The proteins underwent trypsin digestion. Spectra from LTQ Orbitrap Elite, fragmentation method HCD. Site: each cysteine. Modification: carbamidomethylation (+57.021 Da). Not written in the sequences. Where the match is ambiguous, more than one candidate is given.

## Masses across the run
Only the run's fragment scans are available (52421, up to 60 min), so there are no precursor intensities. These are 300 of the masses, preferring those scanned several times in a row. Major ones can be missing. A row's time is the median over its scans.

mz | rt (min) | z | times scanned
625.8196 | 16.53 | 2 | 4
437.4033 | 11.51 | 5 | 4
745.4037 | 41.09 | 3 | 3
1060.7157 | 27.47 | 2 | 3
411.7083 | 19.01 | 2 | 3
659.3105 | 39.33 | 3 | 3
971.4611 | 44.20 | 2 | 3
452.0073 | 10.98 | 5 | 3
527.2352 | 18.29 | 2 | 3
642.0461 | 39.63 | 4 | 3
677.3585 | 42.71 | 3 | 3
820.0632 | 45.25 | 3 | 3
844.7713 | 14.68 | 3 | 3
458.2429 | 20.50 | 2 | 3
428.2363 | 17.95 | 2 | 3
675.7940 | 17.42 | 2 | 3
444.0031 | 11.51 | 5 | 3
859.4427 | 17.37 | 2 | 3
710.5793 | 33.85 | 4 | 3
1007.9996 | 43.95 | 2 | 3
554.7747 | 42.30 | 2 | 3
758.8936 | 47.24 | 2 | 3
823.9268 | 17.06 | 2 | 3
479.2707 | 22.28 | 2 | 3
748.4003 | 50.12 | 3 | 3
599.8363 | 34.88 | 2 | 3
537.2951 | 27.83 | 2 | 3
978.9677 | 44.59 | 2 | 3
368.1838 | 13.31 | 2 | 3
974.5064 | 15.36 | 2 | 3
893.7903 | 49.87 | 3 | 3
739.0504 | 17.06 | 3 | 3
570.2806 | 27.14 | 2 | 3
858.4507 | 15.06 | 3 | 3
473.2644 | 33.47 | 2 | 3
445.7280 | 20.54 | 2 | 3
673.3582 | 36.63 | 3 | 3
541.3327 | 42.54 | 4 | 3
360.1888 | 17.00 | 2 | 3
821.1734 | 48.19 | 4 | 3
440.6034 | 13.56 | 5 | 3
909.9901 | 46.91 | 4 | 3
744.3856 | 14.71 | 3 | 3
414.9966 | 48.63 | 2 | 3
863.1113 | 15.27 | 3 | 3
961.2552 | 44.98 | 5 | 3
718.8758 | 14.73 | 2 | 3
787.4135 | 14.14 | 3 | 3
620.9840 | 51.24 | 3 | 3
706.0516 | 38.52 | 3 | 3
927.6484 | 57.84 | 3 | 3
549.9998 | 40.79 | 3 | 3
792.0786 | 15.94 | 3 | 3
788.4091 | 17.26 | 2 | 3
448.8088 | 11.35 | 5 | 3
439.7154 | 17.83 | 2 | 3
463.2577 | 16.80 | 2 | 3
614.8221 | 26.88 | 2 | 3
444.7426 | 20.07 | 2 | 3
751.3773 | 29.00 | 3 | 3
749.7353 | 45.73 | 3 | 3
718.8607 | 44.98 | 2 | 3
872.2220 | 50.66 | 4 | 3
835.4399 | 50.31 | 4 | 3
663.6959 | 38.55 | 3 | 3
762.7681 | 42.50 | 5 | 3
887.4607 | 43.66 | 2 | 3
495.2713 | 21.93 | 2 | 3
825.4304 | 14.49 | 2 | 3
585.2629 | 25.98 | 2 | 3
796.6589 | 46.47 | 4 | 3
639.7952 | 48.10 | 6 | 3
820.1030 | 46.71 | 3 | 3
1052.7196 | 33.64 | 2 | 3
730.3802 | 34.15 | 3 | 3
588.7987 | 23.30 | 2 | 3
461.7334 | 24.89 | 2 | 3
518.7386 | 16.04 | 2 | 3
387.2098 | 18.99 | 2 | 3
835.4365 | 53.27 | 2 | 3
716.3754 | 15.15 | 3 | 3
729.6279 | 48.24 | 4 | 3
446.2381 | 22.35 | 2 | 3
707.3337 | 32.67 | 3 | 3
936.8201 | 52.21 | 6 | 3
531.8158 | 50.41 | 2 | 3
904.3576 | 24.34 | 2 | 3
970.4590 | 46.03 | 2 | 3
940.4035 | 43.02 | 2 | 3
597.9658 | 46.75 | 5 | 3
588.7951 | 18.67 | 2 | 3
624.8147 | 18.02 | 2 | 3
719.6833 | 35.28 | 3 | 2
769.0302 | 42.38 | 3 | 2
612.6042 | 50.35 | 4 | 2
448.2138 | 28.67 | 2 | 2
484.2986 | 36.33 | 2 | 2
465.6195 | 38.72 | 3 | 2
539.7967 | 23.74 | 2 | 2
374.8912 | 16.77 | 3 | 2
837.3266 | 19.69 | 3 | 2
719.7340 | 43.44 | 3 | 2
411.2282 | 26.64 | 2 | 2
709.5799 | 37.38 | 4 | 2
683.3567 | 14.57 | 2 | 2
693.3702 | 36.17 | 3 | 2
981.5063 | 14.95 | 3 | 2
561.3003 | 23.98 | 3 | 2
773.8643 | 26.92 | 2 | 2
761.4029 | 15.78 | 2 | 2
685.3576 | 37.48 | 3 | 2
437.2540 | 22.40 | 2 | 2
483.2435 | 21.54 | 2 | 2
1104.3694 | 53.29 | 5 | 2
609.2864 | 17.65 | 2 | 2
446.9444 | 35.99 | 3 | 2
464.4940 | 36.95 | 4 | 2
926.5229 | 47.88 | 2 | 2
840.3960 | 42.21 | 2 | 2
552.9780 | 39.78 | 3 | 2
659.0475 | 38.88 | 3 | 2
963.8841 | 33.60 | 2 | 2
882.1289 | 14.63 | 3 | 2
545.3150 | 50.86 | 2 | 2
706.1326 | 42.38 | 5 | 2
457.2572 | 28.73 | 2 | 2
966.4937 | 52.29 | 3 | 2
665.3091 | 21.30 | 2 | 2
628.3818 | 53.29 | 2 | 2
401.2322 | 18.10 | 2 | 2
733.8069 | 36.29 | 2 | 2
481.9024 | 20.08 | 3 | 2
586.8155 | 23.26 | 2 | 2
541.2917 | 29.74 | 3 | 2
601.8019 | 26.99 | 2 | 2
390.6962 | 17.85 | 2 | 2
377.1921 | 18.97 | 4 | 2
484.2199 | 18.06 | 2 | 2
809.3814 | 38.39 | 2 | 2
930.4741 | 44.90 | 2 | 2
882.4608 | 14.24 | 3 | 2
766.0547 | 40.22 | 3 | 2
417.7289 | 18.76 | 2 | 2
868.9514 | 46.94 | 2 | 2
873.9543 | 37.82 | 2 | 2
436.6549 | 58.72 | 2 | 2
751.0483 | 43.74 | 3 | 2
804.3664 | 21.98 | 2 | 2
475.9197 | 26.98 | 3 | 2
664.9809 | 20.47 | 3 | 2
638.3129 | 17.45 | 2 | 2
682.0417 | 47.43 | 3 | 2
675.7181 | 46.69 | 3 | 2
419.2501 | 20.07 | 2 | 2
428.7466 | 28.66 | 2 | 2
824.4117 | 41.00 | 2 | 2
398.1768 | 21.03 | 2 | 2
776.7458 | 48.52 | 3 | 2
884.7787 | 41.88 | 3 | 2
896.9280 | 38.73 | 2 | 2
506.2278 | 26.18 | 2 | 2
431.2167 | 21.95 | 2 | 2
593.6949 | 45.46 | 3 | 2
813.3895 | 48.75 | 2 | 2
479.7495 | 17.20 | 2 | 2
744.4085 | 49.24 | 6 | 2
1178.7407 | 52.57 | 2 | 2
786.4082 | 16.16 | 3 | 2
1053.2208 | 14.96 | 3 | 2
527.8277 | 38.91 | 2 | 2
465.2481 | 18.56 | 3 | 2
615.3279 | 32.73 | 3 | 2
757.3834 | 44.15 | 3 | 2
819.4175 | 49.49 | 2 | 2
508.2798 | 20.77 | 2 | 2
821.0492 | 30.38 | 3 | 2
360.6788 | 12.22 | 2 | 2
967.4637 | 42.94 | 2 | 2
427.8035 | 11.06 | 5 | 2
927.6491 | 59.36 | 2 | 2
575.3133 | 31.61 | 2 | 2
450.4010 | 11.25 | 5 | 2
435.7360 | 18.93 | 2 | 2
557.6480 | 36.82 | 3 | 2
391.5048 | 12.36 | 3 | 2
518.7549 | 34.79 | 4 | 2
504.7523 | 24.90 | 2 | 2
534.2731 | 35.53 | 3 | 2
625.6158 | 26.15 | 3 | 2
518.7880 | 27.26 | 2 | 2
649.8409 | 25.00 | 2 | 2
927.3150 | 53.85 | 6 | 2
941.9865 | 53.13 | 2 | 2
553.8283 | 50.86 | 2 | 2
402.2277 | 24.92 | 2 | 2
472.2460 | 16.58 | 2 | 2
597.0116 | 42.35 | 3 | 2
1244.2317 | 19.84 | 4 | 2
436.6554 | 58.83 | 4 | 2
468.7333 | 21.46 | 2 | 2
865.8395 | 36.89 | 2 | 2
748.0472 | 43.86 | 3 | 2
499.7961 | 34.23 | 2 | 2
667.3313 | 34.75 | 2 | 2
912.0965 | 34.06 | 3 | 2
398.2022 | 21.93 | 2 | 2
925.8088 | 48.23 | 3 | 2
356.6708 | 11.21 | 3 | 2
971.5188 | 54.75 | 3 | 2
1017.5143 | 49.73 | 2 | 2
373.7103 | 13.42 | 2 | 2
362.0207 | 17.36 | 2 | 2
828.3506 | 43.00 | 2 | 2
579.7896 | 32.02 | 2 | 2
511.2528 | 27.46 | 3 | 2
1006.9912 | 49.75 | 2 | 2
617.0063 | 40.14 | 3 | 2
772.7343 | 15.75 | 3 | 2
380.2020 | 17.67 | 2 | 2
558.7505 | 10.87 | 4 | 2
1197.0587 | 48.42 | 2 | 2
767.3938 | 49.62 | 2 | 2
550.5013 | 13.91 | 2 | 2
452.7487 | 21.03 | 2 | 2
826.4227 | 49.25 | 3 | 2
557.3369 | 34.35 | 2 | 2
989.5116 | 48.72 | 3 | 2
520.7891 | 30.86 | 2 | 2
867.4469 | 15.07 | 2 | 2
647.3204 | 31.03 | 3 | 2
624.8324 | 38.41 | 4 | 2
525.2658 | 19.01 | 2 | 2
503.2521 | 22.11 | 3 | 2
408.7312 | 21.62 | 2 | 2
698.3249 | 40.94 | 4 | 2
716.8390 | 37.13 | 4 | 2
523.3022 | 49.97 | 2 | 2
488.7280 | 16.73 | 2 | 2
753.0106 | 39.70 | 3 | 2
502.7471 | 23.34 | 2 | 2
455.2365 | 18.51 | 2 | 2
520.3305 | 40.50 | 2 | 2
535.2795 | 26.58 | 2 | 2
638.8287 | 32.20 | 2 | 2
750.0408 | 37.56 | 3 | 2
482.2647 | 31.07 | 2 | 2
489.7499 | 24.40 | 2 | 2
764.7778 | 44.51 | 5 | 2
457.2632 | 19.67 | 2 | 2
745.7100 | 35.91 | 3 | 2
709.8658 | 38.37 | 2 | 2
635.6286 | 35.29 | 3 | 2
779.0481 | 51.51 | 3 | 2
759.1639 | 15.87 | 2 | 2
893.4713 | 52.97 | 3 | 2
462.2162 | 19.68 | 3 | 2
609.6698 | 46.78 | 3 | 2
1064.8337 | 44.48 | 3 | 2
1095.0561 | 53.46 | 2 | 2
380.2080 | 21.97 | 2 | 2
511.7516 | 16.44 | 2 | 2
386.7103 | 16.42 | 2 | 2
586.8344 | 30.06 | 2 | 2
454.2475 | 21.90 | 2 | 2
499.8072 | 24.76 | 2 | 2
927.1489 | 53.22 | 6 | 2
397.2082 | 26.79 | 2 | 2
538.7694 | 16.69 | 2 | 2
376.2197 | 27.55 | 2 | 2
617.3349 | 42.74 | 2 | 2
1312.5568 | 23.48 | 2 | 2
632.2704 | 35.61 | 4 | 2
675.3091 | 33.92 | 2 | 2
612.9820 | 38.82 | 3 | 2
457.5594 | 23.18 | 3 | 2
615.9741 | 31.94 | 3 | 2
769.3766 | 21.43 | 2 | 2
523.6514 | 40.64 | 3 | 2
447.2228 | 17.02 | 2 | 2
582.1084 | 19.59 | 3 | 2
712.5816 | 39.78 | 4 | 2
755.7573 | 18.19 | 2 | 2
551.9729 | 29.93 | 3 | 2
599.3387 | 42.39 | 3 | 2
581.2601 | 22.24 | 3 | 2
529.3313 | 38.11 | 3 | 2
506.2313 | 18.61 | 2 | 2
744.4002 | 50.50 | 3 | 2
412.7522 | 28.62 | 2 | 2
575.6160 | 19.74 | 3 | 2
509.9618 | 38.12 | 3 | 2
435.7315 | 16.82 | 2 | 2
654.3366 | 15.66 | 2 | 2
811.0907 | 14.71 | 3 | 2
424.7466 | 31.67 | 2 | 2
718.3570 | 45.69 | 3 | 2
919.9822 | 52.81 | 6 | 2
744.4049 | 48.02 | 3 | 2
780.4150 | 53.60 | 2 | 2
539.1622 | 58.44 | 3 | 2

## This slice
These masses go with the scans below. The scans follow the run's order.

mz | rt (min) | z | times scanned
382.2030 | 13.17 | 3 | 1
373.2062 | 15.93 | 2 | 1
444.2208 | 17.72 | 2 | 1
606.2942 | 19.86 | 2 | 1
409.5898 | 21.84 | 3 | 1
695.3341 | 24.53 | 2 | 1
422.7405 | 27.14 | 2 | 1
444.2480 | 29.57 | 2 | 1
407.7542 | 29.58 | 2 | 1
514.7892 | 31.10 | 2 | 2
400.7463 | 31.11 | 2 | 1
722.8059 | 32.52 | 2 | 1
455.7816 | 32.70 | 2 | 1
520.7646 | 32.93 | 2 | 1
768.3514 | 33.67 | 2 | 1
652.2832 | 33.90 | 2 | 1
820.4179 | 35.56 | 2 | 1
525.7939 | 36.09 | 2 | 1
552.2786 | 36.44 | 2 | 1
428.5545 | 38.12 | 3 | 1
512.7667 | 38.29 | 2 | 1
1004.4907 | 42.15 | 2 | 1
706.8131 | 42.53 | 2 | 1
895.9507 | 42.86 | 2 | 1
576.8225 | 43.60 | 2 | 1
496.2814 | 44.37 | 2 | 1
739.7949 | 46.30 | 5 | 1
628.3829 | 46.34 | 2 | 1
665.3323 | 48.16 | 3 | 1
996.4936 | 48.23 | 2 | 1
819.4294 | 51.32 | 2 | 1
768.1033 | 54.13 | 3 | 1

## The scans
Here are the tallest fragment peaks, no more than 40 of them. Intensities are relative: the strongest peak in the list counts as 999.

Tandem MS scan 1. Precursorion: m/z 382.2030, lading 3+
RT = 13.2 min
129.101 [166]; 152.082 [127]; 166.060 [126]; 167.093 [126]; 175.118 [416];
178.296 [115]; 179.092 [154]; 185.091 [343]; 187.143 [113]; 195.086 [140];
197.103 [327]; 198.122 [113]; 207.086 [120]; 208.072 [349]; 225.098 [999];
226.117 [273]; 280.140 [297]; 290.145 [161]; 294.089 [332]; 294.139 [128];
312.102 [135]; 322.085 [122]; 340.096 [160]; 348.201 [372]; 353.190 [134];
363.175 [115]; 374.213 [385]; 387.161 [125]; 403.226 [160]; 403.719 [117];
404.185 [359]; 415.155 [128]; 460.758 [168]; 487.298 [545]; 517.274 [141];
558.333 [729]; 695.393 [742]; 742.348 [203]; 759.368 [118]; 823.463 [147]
Candidates, best first:
1. SHPQHALAQR (0.99)
Annotation: [(175.118, "y1"), (374.213, "y3"), (487.298, "y4"), (558.333, "y5"), (695.393, "y6"), (348.201, "y6^2"), (460.758, "y8^2"), (353.190, "y9^3"), (225.098, "b2"), (294.139, "b5^2"), (403.719, "y7-NH3^2"), (207.086, "b2-H2O"), (197.103, "a2"), (198.122, "int(PQ-CO)"), (226.117, "int(PQ)"), (363.175, "int(HPQ)")]

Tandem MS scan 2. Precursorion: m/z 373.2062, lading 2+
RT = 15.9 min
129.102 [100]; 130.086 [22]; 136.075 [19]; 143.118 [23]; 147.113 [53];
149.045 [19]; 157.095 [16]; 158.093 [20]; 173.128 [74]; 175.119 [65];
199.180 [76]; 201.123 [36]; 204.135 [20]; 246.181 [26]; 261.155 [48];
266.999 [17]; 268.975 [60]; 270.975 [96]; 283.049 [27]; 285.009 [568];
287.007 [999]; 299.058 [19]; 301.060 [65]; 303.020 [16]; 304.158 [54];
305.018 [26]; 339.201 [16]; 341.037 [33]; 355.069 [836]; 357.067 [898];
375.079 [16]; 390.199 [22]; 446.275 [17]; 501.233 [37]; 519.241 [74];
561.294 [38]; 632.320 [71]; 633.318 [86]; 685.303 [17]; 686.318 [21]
Candidates, best first:
1. IIEEGGK (0.90)
Annotation: [(147.113, "y1"), (204.135, "y2"), (261.155, "y3"), (390.199, "y4"), (519.241, "y5"), (632.320, "y6"), (129.102, "y1-H2O"), (130.086, "y1-NH3"), (501.233, "y5-H2O"), (199.180, "a2")]

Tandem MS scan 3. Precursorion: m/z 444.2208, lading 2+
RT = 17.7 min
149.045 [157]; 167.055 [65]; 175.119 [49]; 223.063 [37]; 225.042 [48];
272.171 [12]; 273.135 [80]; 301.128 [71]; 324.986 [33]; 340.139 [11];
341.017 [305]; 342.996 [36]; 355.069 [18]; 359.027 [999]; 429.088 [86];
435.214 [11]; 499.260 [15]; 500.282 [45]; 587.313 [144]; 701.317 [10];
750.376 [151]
Candidates, best first:
1. HYSPIDR (0.99)
Annotation: [(175.119, "y1"), (500.282, "y4"), (587.313, "y5"), (750.376, "y6"), (301.128, "b2"), (273.135, "a2"), (435.214, "precursor-H2O^2")]

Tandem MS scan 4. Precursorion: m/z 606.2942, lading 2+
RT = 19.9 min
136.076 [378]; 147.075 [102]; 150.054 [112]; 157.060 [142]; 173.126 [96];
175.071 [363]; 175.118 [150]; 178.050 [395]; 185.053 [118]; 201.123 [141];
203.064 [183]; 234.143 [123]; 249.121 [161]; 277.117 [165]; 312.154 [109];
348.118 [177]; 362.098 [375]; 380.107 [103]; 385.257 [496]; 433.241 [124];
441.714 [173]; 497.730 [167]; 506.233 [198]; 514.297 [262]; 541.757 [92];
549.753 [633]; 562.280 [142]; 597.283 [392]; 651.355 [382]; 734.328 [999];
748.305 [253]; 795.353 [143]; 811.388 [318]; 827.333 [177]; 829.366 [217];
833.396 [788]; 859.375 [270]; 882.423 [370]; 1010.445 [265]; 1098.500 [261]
Candidates, best first:
1. LSEACHEPLR (0.99)
Annotation: [(175.118, "y1"), (385.257, "y3"), (514.297, "y4"), (651.355, "y5"), (811.388, "y6"), (882.423, "y7"), (441.714, "y7^2"), (506.233, "y8^2"), (1098.500, "y9"), (549.753, "y9^2"), (201.123, "b2"), (827.333, "b7"), (312.154, "b3-H2O"), (173.126, "a2"), (597.283, "precursor-H2O^2")]

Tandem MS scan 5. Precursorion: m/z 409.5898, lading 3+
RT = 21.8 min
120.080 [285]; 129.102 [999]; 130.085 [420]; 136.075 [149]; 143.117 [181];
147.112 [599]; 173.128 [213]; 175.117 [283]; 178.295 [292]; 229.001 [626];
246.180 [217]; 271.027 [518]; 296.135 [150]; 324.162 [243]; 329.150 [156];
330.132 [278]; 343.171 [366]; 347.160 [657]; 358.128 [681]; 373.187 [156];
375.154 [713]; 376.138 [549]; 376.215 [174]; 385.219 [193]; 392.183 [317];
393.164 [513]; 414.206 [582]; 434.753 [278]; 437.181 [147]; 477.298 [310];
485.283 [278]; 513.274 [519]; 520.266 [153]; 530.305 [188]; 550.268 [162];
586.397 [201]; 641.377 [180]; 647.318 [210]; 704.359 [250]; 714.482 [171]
Candidates, best first:
1. RADAVKQVLVK (0.99)
Annotation: [(147.112, "y1"), (246.180, "y2"), (586.397, "y5"), (714.482, "y6"), (343.171, "b3"), (414.206, "b4"), (513.274, "b5"), (641.377, "b6"), (385.219, "b7^2"), (434.753, "b8^2"), (129.102, "y1-H2O"), (130.085, "y1-NH3"), (376.215, "b7-H2O^2"), (485.283, "a5")]

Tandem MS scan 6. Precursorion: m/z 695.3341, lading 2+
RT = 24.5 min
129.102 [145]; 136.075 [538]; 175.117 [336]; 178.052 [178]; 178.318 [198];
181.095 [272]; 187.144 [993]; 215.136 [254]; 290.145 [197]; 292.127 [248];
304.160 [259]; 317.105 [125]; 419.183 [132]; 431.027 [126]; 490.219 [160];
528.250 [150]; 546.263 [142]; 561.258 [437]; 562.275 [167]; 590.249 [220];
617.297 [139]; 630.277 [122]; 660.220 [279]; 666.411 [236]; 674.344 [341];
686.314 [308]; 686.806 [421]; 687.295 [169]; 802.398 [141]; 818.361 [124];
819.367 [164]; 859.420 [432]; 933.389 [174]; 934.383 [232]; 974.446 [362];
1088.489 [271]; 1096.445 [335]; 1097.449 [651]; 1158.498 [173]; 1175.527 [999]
Candidates, best first:
1. TLSNDGQLAAEDR (0.99)
Annotation: [(175.117, "y1"), (290.145, "y2"), (419.183, "y3"), (490.219, "y4"), (561.258, "y5"), (674.344, "y6"), (802.398, "y7"), (859.420, "y8"), (974.446, "y9"), (1088.489, "y10"), (1175.527, "y11"), (215.136, "b2"), (1158.498, "y11-NH3"), (187.144, "a2"), (686.314, "precursor-H2O^2"), (686.806, "precursor-NH3^2"), (317.105, "int(SND)")]

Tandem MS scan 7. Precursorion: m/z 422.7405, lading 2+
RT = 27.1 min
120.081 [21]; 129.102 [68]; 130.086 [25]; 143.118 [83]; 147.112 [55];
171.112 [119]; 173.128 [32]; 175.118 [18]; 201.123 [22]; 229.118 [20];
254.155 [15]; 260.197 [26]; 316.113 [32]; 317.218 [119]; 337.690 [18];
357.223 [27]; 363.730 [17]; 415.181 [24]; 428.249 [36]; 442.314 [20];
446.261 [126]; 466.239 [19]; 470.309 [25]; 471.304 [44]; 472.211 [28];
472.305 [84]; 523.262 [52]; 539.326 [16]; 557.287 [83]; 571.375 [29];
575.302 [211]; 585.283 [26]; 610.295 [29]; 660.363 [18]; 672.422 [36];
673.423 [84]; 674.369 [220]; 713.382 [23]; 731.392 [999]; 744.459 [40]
Candidates, best first:
1. LGVEEGLK (0.99)
Annotation: [(147.112, "y1"), (260.197, "y2"), (317.218, "y3"), (446.261, "y4"), (575.302, "y5"), (674.369, "y6"), (337.690, "y6^2"), (731.392, "y7"), (171.112, "b2"), (585.283, "b6"), (129.102, "y1-H2O"), (130.086, "y1-NH3"), (428.249, "y4-H2O"), (557.287, "y5-H2O"), (713.382, "y7-H2O"), (143.118, "a2"), (201.123, "int(VE-CO)"), (229.118, "int(VE)"), (316.113, "int(EEG)"), (415.181, "int(GVEE)")]

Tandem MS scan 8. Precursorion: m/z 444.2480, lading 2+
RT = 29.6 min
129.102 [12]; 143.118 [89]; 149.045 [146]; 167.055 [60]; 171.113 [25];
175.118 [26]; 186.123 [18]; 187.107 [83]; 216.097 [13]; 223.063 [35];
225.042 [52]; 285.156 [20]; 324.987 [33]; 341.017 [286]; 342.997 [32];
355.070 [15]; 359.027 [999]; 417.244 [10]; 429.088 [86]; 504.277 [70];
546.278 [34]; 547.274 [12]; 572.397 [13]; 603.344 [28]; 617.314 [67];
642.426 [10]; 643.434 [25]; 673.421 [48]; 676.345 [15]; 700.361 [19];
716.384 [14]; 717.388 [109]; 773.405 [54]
Candidates, best first:
1. GINVSLER (0.99)
Annotation: [(175.118, "y1"), (417.244, "y3"), (504.277, "y4"), (603.344, "y5"), (717.388, "y6"), (171.113, "b2"), (285.156, "b3"), (700.361, "y6-NH3"), (143.118, "a2")]

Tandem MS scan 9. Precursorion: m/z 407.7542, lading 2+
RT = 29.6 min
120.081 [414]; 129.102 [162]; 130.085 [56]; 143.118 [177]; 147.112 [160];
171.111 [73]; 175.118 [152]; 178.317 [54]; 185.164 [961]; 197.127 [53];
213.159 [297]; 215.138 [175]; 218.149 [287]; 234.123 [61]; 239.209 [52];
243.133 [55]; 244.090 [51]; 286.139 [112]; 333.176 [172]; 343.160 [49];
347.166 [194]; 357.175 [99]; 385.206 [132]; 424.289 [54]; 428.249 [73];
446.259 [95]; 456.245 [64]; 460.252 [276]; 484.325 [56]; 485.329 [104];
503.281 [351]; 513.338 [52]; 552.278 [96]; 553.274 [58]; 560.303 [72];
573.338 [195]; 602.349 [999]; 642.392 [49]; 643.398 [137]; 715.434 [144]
Candidates, best first:
1. VIVGLDAK (0.99)
Annotation: [(147.112, "y1"), (218.149, "y2"), (333.176, "y3"), (446.259, "y4"), (503.281, "y5"), (602.349, "y6"), (715.434, "y7"), (213.159, "b2"), (129.102, "y1-H2O"), (130.085, "y1-NH3"), (428.249, "y4-H2O"), (185.164, "a2"), (143.118, "int(GL-CO)"), (171.111, "int(GL)"), (286.139, "int(GLD)"), (357.175, "int(GLDA)"), (385.206, "int(VGLD)")]

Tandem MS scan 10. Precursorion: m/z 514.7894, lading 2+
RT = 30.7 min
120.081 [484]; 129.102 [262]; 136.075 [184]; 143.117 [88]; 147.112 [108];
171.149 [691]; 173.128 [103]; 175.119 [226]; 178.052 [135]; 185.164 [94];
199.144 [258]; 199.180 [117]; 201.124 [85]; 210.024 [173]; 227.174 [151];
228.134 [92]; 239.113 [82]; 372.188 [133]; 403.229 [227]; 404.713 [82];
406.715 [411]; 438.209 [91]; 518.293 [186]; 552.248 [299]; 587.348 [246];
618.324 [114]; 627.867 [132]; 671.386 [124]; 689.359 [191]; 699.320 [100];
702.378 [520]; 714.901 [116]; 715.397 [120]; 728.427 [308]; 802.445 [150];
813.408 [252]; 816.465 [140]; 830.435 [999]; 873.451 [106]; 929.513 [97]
Candidates, best first:
1. VVQDALLDR (0.99)
Annotation: [(175.119, "y1"), (403.229, "y3"), (587.348, "y5"), (702.378, "y6"), (830.435, "y7"), (929.513, "y8"), (199.144, "b2"), (813.408, "y7-NH3"), (406.715, "y7-H2O^2"), (171.149, "a2"), (199.180, "int(LL-CO)"), (227.174, "int(LL)"), (228.134, "int(VQ)")]

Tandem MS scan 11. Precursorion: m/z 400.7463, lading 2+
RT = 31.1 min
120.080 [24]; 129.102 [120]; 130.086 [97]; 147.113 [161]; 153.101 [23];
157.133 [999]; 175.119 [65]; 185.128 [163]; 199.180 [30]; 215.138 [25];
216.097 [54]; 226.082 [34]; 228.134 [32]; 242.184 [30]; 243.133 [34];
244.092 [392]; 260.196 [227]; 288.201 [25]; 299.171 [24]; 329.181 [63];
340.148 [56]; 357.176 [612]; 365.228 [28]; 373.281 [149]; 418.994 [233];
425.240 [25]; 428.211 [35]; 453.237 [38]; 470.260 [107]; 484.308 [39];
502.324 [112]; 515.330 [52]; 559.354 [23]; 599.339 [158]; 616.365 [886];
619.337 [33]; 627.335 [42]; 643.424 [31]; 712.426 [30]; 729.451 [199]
Candidates, best first:
1. ALNELIK (0.99)
Annotation: [(147.113, "y1"), (260.196, "y2"), (373.281, "y3"), (502.324, "y4"), (616.365, "y5"), (729.451, "y6"), (365.228, "y6^2"), (185.128, "b2"), (299.171, "b3"), (428.211, "b4"), (129.102, "y1-H2O"), (130.086, "y1-NH3"), (242.184, "y2-H2O"), (484.308, "y4-H2O"), (599.339, "y5-NH3"), (712.426, "y6-NH3"), (157.133, "a2"), (215.138, "int(EL-CO)"), (216.097, "int(NE-CO)"), (226.082, "int(NE-H2O)"), (228.134, "int(LN)"), (243.133, "int(EL)"), (244.092, "int(NE)"), (357.176, "int(LNE)"), (470.260, "int(LNEL)")]

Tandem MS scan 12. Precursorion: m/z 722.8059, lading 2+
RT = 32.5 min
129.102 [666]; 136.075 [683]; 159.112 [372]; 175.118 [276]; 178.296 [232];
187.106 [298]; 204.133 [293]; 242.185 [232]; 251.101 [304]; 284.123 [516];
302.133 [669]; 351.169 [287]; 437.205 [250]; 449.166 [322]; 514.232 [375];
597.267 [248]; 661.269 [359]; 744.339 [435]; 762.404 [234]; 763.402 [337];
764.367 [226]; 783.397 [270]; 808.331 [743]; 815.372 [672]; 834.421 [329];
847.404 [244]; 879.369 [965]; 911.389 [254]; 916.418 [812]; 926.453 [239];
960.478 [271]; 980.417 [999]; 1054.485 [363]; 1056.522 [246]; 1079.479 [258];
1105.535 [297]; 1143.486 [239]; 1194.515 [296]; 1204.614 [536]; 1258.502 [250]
Candidates, best first:
1. VSDYTAFM[Oxidation]YM[Oxidation]GK (0.99)
Annotation: [(204.133, "y2"), (351.169, "y3"), (514.232, "y4"), (661.269, "y5"), (808.331, "y6"), (879.369, "y7"), (980.417, "y8"), (1143.486, "y9"), (1258.502, "y10"), (187.106, "b2"), (302.133, "b3"), (129.102, "y1-H2O"), (597.267, "y5-CH4SO"), (744.339, "y6-CH4SO"), (815.372, "y7-CH4SO"), (916.418, "y8-CH4SO"), (1079.479, "y9-CH4SO"), (1194.515, "y10-CH4SO"), (284.123, "b3-H2O"), (159.112, "a2"), (136.075, "imm. Y")]

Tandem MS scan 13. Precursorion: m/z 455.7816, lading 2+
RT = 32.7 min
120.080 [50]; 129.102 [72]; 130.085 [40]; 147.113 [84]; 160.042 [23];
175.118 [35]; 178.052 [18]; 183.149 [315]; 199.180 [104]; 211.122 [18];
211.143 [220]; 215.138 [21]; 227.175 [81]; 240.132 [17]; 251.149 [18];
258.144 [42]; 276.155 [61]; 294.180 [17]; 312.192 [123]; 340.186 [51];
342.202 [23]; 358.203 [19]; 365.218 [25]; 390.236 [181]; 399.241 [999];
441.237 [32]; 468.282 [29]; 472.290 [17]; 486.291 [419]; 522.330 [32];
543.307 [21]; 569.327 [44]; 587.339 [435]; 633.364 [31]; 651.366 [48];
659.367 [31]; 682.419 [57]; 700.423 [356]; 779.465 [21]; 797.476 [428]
Candidates, best first:
1. IPLTPIEK (0.99)
Annotation: [(147.113, "y1"), (276.155, "y2"), (486.291, "y4"), (587.339, "y5"), (700.423, "y6"), (797.476, "y7"), (399.241, "y7^2"), (211.143, "b2"), (522.330, "b5"), (129.102, "y1-H2O"), (130.085, "y1-NH3"), (258.144, "y2-H2O"), (468.282, "y4-H2O"), (569.327, "y5-H2O"), (682.419, "y6-H2O"), (342.202, "y6-NH3^2"), (779.465, "y7-H2O"), (390.236, "y7-H2O^2"), (183.149, "a2"), (215.138, "int(LT)"), (294.180, "int(PLT-H2O)"), (312.192, "int(PLT)"), (340.186, "int(PIE)"), (441.237, "int(TPIE)"), (651.366, "int(PLTPIE)")]

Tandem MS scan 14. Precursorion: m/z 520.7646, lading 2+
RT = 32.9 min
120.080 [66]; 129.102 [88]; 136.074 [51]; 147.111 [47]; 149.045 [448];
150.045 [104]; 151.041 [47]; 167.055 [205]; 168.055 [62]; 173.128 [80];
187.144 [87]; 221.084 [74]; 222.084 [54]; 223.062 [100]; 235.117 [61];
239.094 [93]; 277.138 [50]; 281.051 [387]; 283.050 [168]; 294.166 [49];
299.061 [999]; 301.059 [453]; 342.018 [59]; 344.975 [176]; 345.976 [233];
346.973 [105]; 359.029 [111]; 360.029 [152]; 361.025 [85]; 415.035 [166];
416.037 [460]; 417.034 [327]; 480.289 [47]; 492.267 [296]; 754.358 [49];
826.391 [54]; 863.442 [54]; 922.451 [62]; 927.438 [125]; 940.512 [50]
Candidates, best first:
1. ITQM[Oxidation]WFAK (0.90)
Annotation: [(147.111, "y1"), (826.391, "y6"), (927.438, "y7"), (129.102, "y1-H2O"), (863.442, "y7-CH4SO"), (187.144, "a2"), (120.080, "imm. F")]

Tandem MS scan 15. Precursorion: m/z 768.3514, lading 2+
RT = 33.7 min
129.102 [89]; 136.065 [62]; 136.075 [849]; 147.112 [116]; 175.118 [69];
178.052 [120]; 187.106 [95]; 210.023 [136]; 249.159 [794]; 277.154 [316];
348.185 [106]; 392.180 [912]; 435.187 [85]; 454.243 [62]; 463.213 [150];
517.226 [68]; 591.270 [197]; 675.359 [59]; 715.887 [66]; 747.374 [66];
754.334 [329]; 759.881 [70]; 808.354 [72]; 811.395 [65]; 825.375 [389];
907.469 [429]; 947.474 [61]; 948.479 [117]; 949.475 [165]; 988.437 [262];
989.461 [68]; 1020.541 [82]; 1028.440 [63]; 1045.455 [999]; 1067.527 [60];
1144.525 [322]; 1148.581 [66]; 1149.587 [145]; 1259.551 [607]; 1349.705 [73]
Candidates, best first:
1. YLDVGYAYQDNSK (0.99)
Annotation: [(147.112, "y1"), (348.185, "y3"), (463.213, "y4"), (591.270, "y5"), (754.334, "y6"), (825.375, "y7"), (988.437, "y8"), (1045.455, "y9"), (1144.525, "y10"), (1259.551, "y11"), (277.154, "b2"), (392.180, "b3"), (129.102, "y1-H2O"), (249.159, "a2"), (435.187, "int(DVGY)"), (136.075, "imm. Y")]

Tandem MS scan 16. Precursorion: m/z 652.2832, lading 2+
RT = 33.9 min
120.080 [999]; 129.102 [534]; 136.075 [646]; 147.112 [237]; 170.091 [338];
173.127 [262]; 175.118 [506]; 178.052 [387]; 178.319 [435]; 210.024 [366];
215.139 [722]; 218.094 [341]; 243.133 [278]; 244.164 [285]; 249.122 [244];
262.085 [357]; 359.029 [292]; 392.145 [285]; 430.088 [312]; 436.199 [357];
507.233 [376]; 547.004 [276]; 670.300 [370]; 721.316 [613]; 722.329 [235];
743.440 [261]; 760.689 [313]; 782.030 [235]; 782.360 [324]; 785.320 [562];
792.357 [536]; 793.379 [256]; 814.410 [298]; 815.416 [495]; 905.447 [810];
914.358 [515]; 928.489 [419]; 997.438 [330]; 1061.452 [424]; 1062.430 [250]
Candidates, best first:
1. ELFEDYAGGM[Oxidation]R (0.99)
Annotation: [(175.118, "y1"), (436.199, "y4"), (507.233, "y5"), (670.300, "y6"), (785.320, "y7"), (914.358, "y8"), (1061.452, "y9"), (243.133, "b2"), (997.438, "y9-CH4SO"), (215.139, "a2"), (262.085, "int(GGM[Oxidation])"), (392.145, "int(FED)"), (120.080, "imm. F"), (136.075, "imm. Y")]

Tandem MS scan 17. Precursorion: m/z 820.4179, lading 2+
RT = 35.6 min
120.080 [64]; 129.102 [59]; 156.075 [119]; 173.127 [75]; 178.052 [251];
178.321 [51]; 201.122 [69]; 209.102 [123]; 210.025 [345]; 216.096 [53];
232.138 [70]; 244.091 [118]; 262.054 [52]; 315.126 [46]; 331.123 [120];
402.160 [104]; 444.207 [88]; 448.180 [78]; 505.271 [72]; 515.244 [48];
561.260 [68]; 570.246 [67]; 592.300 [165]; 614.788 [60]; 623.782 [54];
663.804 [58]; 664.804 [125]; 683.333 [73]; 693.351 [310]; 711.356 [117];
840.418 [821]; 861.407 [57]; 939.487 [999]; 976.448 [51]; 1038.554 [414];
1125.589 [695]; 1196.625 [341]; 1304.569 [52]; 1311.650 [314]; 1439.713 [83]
Candidates, best first:
1. LSQDASVVFTSSSVGR (0.99)
Annotation: [(232.138, "y2"), (505.271, "y5"), (592.300, "y6"), (693.351, "y7"), (840.418, "y8"), (939.487, "y9"), (1038.554, "y10"), (1125.589, "y11"), (1196.625, "y12"), (1311.650, "y13"), (1439.713, "y14"), (201.122, "b2"), (444.207, "b4"), (515.244, "b5"), (711.356, "y14-H2O^2"), (683.333, "b7-H2O"), (173.127, "a2"), (216.096, "int(SQ)"), (244.091, "int(QD)"), (315.126, "int(QDA)"), (331.123, "int(SQD)"), (402.160, "int(SQDA)"), (120.080, "imm. F")]

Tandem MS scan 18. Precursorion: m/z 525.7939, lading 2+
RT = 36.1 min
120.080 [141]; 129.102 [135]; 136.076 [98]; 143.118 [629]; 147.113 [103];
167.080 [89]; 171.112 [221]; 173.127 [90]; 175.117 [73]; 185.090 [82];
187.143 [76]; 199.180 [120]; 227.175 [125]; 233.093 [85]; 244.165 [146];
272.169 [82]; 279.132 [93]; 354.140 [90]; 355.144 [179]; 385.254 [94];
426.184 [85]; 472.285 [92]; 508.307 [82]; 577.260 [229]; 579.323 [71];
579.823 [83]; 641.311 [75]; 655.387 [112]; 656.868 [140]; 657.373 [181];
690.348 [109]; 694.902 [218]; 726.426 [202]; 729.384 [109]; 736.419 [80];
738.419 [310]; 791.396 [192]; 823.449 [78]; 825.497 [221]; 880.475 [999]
Candidates, best first:
1. AVGSEVTLFK (0.99)
Annotation: [(147.113, "y1"), (508.307, "y4"), (736.419, "y6"), (823.449, "y7"), (880.475, "y8"), (171.112, "b2"), (129.102, "y1-H2O"), (143.118, "a2"), (120.080, "imm. F")]

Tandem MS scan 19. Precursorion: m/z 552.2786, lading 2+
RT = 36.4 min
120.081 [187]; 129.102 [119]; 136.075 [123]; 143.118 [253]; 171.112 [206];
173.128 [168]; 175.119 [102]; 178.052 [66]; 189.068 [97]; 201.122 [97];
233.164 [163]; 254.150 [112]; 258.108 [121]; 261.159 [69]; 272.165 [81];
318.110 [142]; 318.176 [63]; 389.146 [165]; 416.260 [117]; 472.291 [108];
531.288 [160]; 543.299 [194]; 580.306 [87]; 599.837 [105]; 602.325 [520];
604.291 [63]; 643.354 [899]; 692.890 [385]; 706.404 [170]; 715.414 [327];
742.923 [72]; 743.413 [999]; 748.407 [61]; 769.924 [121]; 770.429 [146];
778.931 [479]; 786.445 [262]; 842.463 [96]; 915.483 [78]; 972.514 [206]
Candidates, best first:
1. MGEAIADALGR (0.99)
Annotation: [(175.119, "y1"), (416.260, "y4"), (531.288, "y5"), (602.325, "y6"), (715.414, "y7"), (786.445, "y8"), (915.483, "y9"), (972.514, "y10"), (189.068, "b2"), (318.110, "b3"), (389.146, "b4"), (258.108, "int(GEA)")]

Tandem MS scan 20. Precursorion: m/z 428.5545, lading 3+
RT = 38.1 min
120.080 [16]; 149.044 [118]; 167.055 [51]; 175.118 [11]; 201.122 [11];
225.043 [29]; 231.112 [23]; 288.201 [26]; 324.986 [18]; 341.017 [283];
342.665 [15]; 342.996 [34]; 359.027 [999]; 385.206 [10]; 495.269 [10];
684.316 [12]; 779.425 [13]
Candidates, best first:
1. EFEVDEIKFK (0.60)
Annotation: [(779.425, "y6"), (495.269, "y8-H2O^2"), (120.080, "imm. F")]

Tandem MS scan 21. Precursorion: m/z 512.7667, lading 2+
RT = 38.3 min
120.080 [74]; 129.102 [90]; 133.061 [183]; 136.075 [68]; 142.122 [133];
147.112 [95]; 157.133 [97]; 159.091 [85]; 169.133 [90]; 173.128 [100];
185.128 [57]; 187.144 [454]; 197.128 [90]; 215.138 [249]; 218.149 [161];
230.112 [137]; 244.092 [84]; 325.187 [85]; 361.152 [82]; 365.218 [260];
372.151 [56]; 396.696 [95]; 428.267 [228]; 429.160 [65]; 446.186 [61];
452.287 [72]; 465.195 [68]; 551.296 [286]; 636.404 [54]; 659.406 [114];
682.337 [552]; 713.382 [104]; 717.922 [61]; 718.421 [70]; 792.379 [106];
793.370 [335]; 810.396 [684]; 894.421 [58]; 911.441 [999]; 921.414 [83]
Compared with scan 14, the neutral mass is about 16.00 Da lighter. Recurring here: that scan's y1. Shifted by that mass: scan 14's y6 to 810.396, y7 to 911.441.
Candidates, best first:
1. ITQMWFAK (0.99)
Annotation: [(147.112, "y1"), (218.149, "y2"), (365.218, "y3"), (551.296, "y4"), (682.337, "y5"), (810.396, "y6"), (911.441, "y7"), (215.138, "b2"), (129.102, "y1-H2O"), (793.370, "y6-NH3"), (894.421, "y7-NH3"), (197.128, "b2-H2O"), (325.187, "b3-H2O"), (187.144, "a2"), (230.112, "int(TQ)"), (361.152, "int(TQM)"), (446.186, "int(QMW)"), (465.195, "int(MWF)"), (120.080, "imm. F"), (159.091, "imm. W")]

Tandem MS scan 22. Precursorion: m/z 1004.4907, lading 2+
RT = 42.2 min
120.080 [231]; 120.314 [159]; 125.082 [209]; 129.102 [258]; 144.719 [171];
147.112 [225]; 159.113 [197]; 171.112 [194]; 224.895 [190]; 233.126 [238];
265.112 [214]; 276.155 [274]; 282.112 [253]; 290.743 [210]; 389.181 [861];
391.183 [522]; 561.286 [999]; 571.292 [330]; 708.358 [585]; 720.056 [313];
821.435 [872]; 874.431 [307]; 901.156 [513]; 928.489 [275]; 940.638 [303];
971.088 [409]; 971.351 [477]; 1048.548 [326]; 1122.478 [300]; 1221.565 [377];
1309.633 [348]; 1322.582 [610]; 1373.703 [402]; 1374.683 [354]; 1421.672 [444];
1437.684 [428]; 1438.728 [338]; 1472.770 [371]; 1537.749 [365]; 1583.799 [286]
Candidates, best first:
1. GASGQAVQNM[Oxidation]NILFGLDEK (0.99)
Annotation: [(147.112, "y1"), (276.155, "y2"), (391.183, "y3"), (561.286, "y5"), (708.358, "y6"), (821.435, "y7"), (1048.548, "y9"), (1309.633, "y11"), (1437.684, "y12"), (571.292, "b7"), (129.102, "y1-H2O"), (1373.703, "y12-CH4SO"), (1472.770, "y13-CH4SO"), (120.080, "imm. F")]

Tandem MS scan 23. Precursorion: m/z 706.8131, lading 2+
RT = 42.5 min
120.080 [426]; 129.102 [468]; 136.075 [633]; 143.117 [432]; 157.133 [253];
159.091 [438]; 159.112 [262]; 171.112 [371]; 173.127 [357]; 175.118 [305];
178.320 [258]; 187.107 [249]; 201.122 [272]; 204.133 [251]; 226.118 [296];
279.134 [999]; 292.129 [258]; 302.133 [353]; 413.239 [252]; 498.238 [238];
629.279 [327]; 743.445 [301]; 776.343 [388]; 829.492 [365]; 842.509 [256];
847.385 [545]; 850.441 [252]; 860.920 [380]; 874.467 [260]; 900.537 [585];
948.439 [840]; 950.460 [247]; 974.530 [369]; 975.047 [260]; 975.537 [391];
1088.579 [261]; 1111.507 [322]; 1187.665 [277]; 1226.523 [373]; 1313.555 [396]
Relative to scan 12, the neutral mass is about 31.99 Da lighter. Shared peaks include scan 12's b2, b3 and y2. Shifted by that mass: scan 12's y5 to 629.279, y6 to 776.343, y7 to 847.385, y8 to 948.439, y9 to 1111.507.
Candidates, best first:
1. VSDYTAFMYMGK (0.99)
Annotation: [(204.133, "y2"), (498.238, "y4"), (629.279, "y5"), (776.343, "y6"), (847.385, "y7"), (948.439, "y8"), (1111.507, "y9"), (1226.523, "y10"), (1313.555, "y11"), (187.107, "b2"), (302.133, "b3"), (129.102, "y1-H2O"), (159.112, "a2"), (120.080, "imm. F"), (136.075, "imm. Y")]

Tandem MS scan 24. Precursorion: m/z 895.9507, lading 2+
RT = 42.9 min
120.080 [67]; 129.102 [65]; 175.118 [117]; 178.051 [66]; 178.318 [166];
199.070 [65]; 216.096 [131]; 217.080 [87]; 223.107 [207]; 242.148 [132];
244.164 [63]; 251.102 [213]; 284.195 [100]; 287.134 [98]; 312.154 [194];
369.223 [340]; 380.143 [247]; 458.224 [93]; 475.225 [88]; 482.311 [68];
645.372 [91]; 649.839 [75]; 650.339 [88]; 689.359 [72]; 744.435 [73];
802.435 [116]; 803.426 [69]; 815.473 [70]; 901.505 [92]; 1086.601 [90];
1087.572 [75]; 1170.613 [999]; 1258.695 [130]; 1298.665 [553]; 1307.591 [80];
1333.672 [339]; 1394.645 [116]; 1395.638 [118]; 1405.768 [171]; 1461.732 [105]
Candidates, best first:
1. DTLQYPEEAVYLPPR (0.99)
Annotation: [(175.118, "y1"), (369.223, "y3"), (482.311, "y4"), (645.372, "y5"), (744.435, "y6"), (815.473, "y7"), (1170.613, "y10"), (1333.672, "y11"), (1461.732, "y12"), (217.080, "b2"), (458.224, "b4"), (199.070, "b2-H2O"), (312.154, "b3-H2O"), (242.148, "int(LQ)")]

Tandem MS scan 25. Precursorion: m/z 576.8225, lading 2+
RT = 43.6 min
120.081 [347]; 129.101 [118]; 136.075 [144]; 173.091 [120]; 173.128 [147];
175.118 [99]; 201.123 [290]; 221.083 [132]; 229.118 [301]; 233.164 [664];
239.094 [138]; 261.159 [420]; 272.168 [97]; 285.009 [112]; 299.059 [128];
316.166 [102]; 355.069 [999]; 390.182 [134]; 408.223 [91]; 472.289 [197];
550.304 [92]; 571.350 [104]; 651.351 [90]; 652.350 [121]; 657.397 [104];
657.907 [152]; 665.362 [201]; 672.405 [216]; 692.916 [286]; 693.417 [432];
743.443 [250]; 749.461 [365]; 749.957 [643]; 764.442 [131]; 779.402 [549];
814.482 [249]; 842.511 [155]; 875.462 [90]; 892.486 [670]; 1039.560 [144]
Candidates, best first:
1. LFINSGLGFGK (0.99)
Annotation: [(408.223, "y4"), (665.362, "y7"), (779.402, "y8"), (892.486, "y9"), (1039.560, "y10"), (261.159, "b2"), (129.101, "y1-H2O"), (875.462, "y9-NH3"), (233.164, "a2"), (120.081, "imm. F")]

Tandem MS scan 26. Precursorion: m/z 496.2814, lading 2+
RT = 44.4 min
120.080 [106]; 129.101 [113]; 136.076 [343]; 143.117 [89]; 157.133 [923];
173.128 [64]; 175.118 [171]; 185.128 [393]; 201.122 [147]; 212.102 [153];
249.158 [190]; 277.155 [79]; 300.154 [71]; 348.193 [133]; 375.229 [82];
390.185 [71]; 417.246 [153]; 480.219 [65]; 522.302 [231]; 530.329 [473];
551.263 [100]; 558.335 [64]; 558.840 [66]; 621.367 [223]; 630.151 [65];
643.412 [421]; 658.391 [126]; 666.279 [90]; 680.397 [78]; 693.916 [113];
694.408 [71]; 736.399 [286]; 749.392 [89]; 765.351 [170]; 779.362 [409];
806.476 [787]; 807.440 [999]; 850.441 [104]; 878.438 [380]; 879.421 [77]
Candidates, best first:
1. ALADVFSLR (0.95)
Annotation: [(175.118, "y1"), (375.229, "y3"), (522.302, "y4"), (621.367, "y5"), (736.399, "y6"), (807.440, "y7"), (185.128, "b2"), (157.133, "a2"), (300.154, "int(LAD)"), (120.080, "imm. F")]
Likely also present: ALYLLLER, charge 2, m/z 495.80; its peaks: b3 348.193, y3 417.246, y4 530.329, y5 643.412, y6 806.476

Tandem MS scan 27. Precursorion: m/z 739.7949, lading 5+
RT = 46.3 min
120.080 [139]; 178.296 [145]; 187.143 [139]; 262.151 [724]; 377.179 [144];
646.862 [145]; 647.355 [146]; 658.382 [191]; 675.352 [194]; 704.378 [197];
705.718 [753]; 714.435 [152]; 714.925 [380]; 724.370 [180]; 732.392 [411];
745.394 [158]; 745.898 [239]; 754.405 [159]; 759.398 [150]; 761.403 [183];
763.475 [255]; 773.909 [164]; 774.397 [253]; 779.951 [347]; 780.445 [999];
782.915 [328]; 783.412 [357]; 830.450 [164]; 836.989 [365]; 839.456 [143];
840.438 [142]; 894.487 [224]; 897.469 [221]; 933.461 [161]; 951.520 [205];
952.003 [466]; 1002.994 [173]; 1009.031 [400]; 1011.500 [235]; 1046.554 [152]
Candidates, best first: not identified

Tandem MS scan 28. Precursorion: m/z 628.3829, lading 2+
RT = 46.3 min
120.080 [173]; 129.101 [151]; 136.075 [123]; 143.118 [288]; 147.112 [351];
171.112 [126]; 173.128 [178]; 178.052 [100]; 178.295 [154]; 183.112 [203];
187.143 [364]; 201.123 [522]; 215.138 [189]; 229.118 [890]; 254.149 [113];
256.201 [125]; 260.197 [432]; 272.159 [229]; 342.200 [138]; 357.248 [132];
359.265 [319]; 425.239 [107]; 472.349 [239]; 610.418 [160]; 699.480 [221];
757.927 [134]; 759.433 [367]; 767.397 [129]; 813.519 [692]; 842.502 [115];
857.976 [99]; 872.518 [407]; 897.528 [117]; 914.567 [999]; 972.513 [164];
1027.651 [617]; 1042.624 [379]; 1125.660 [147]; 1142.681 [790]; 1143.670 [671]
Candidates, best first:
1. IDLTNNILVIK (0.99)
Annotation: [(147.112, "y1"), (260.197, "y2"), (359.265, "y3"), (472.349, "y4"), (699.480, "y6"), (813.519, "y7"), (914.567, "y8"), (1027.651, "y9"), (1142.681, "y10"), (229.118, "b2"), (342.200, "b3"), (129.101, "y1-H2O"), (1125.660, "y10-NH3"), (425.239, "b4-H2O"), (767.397, "b7-NH3"), (201.123, "a2"), (187.143, "int(LT-CO)"), (215.138, "int(LT)")]

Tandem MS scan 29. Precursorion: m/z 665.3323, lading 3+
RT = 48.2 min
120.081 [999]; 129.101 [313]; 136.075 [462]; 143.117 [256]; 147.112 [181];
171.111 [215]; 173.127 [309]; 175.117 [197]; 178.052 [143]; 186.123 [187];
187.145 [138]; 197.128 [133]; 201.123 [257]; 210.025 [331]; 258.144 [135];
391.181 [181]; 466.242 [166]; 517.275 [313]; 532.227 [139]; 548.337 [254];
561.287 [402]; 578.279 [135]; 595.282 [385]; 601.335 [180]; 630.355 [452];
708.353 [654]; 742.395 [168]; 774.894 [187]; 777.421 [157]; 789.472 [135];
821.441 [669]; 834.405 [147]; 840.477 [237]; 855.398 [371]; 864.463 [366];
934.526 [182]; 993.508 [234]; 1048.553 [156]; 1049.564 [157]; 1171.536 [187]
Candidates, best first:
1. GASGQAVQNMNILFGLDEK picked at isotope +2 (0.85)
Annotation: [(147.112, "y1"), (391.181, "y3"), (561.287, "y5"), (708.353, "y6"), (821.441, "y7"), (934.526, "y8"), (1048.553, "y9"), (1171.536, "b12"), (129.101, "y1-H2O"), (258.144, "y2-H2O"), (120.081, "imm. F"), (1049.564, "y9 M+1")]

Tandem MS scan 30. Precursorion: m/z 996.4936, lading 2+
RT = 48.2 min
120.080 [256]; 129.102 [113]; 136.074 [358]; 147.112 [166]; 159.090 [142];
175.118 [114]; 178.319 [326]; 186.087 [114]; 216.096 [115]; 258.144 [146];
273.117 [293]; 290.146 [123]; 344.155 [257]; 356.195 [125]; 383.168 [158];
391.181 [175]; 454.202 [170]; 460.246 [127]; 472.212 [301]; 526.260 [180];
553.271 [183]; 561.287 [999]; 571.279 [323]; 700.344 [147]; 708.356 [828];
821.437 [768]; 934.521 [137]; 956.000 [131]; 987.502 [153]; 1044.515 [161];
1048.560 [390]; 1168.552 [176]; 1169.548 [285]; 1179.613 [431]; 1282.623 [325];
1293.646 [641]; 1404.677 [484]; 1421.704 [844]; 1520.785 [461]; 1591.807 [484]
Relative to scan 22, this peptide measures about 15.99 Da lighter. Recurring here: scan 22's b7, y1, y3, y5, y6, y7 and y9. Moved by the same mass: scan 22's y11 to 1293.646, y12 to 1421.704.
Candidates, best first:
1. GASGQAVQNMNILFGLDEK (0.99)
Annotation: [(147.112, "y1"), (391.181, "y3"), (561.287, "y5"), (708.356, "y6"), (821.437, "y7"), (934.521, "y8"), (1048.560, "y9"), (1179.613, "y10"), (1293.646, "y11"), (1421.704, "y12"), (1520.785, "y13"), (1591.807, "y14"), (216.096, "b3"), (273.117, "b4"), (472.212, "b6"), (571.279, "b7"), (129.102, "y1-H2O"), (258.144, "y2-H2O"), (1404.677, "y12-NH3"), (383.168, "b5-H2O"), (454.202, "b6-H2O"), (553.271, "b7-H2O"), (186.087, "int(GQ)"), (344.155, "int(ASGQ)"), (120.080, "imm. F")]

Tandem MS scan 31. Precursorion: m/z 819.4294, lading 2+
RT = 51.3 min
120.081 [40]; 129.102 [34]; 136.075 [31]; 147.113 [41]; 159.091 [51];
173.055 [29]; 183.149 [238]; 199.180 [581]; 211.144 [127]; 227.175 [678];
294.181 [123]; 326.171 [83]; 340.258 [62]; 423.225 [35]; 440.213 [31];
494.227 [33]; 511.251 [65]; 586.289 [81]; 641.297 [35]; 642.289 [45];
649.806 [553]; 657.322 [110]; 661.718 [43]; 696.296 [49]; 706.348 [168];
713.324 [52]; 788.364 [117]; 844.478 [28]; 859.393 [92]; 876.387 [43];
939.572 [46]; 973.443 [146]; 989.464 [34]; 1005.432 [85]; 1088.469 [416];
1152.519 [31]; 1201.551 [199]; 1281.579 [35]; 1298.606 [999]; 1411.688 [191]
Candidates, best first:
1. IILPIDNAMAYEFK (0.99)
Annotation: [(147.113, "y1"), (294.181, "y2"), (423.225, "y3"), (586.289, "y4"), (657.322, "y5"), (788.364, "y6"), (859.393, "y7"), (973.443, "y8"), (1088.469, "y9"), (1201.551, "y10"), (1298.606, "y11"), (649.806, "y11^2"), (1411.688, "y12"), (706.348, "y12^2"), (227.175, "b2"), (340.258, "b3"), (129.102, "y1-H2O"), (1281.579, "y11-NH3"), (641.297, "y11-NH3^2"), (199.180, "a2"), (183.149, "int(LP-CO)"), (211.144, "int(LP)"), (326.171, "int(PID)"), (440.213, "int(PIDN)"), (511.251, "int(PIDNA)"), (642.289, "int(PIDNAM)"), (120.081, "imm. F"), (136.075, "imm. Y")]

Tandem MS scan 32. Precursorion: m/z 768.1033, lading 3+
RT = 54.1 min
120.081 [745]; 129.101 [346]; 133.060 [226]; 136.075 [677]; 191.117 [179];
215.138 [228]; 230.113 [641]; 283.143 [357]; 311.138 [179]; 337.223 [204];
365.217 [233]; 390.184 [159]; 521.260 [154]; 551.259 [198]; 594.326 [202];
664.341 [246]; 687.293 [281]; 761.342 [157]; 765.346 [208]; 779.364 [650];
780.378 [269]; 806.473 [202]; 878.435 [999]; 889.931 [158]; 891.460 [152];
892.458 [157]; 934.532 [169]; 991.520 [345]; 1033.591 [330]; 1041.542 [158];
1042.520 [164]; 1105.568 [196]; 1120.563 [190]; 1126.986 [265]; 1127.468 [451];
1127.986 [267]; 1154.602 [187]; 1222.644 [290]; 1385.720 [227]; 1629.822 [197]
Candidates, best first:
1. KSVNQLEQNLIVQTFINLAK picked at isotope +2 (0.75)
Annotation: [(806.473, "y7"), (934.532, "y8"), (1033.591, "y9"), (1041.542, "b9"), (521.260, "b9^2"), (1154.602, "b10"), (129.101, "y1-H2O"), (120.081, "imm. F")]

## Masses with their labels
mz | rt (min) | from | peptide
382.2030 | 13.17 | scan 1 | SHPQHALAQR
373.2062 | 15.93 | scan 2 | IIEEGGK
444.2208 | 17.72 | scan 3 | HYSPIDR
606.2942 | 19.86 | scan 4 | LSEACHEPLR
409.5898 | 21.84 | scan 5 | RADAVKQVLVK
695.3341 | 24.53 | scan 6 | TLSNDGQLAAEDR
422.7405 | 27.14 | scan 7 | LGVEEGLK
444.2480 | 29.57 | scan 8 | GINVSLER
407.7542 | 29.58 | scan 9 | VIVGLDAK
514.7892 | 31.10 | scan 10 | VVQDALLDR
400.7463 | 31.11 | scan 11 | ALNELIK
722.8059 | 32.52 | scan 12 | VSDYTAFM[Oxidation]YM[Oxidation]GK
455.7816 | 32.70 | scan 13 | IPLTPIEK
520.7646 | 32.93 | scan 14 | ITQM[Oxidation]WFAK
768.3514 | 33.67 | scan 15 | YLDVGYAYQDNSK
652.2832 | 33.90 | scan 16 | ELFEDYAGGM[Oxidation]R
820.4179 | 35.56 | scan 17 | LSQDASVVFTSSSVGR
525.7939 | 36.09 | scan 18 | AVGSEVTLFK
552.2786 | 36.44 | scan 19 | MGEAIADALGR
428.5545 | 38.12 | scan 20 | EFEVDEIKFK (uncertain)
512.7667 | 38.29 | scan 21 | ITQMWFAK
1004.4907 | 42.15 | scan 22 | GASGQAVQNM[Oxidation]NILFGLDEK
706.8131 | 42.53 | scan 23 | VSDYTAFMYMGK
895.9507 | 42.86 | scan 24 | DTLQYPEEAVYLPPR
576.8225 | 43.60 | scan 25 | LFINSGLGFGK
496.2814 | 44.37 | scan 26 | ALADVFSLR
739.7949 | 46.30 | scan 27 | unassigned
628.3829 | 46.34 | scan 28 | IDLTNNILVIK
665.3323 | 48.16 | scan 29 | GASGQAVQNMNILFGLDEK picked at isotope +2
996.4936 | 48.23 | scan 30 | GASGQAVQNMNILFGLDEK
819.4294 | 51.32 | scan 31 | IILPIDNAMAYEFK
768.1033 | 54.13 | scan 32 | KSVNQLEQNLIVQTFINLAK picked at isotope +2 (uncertain)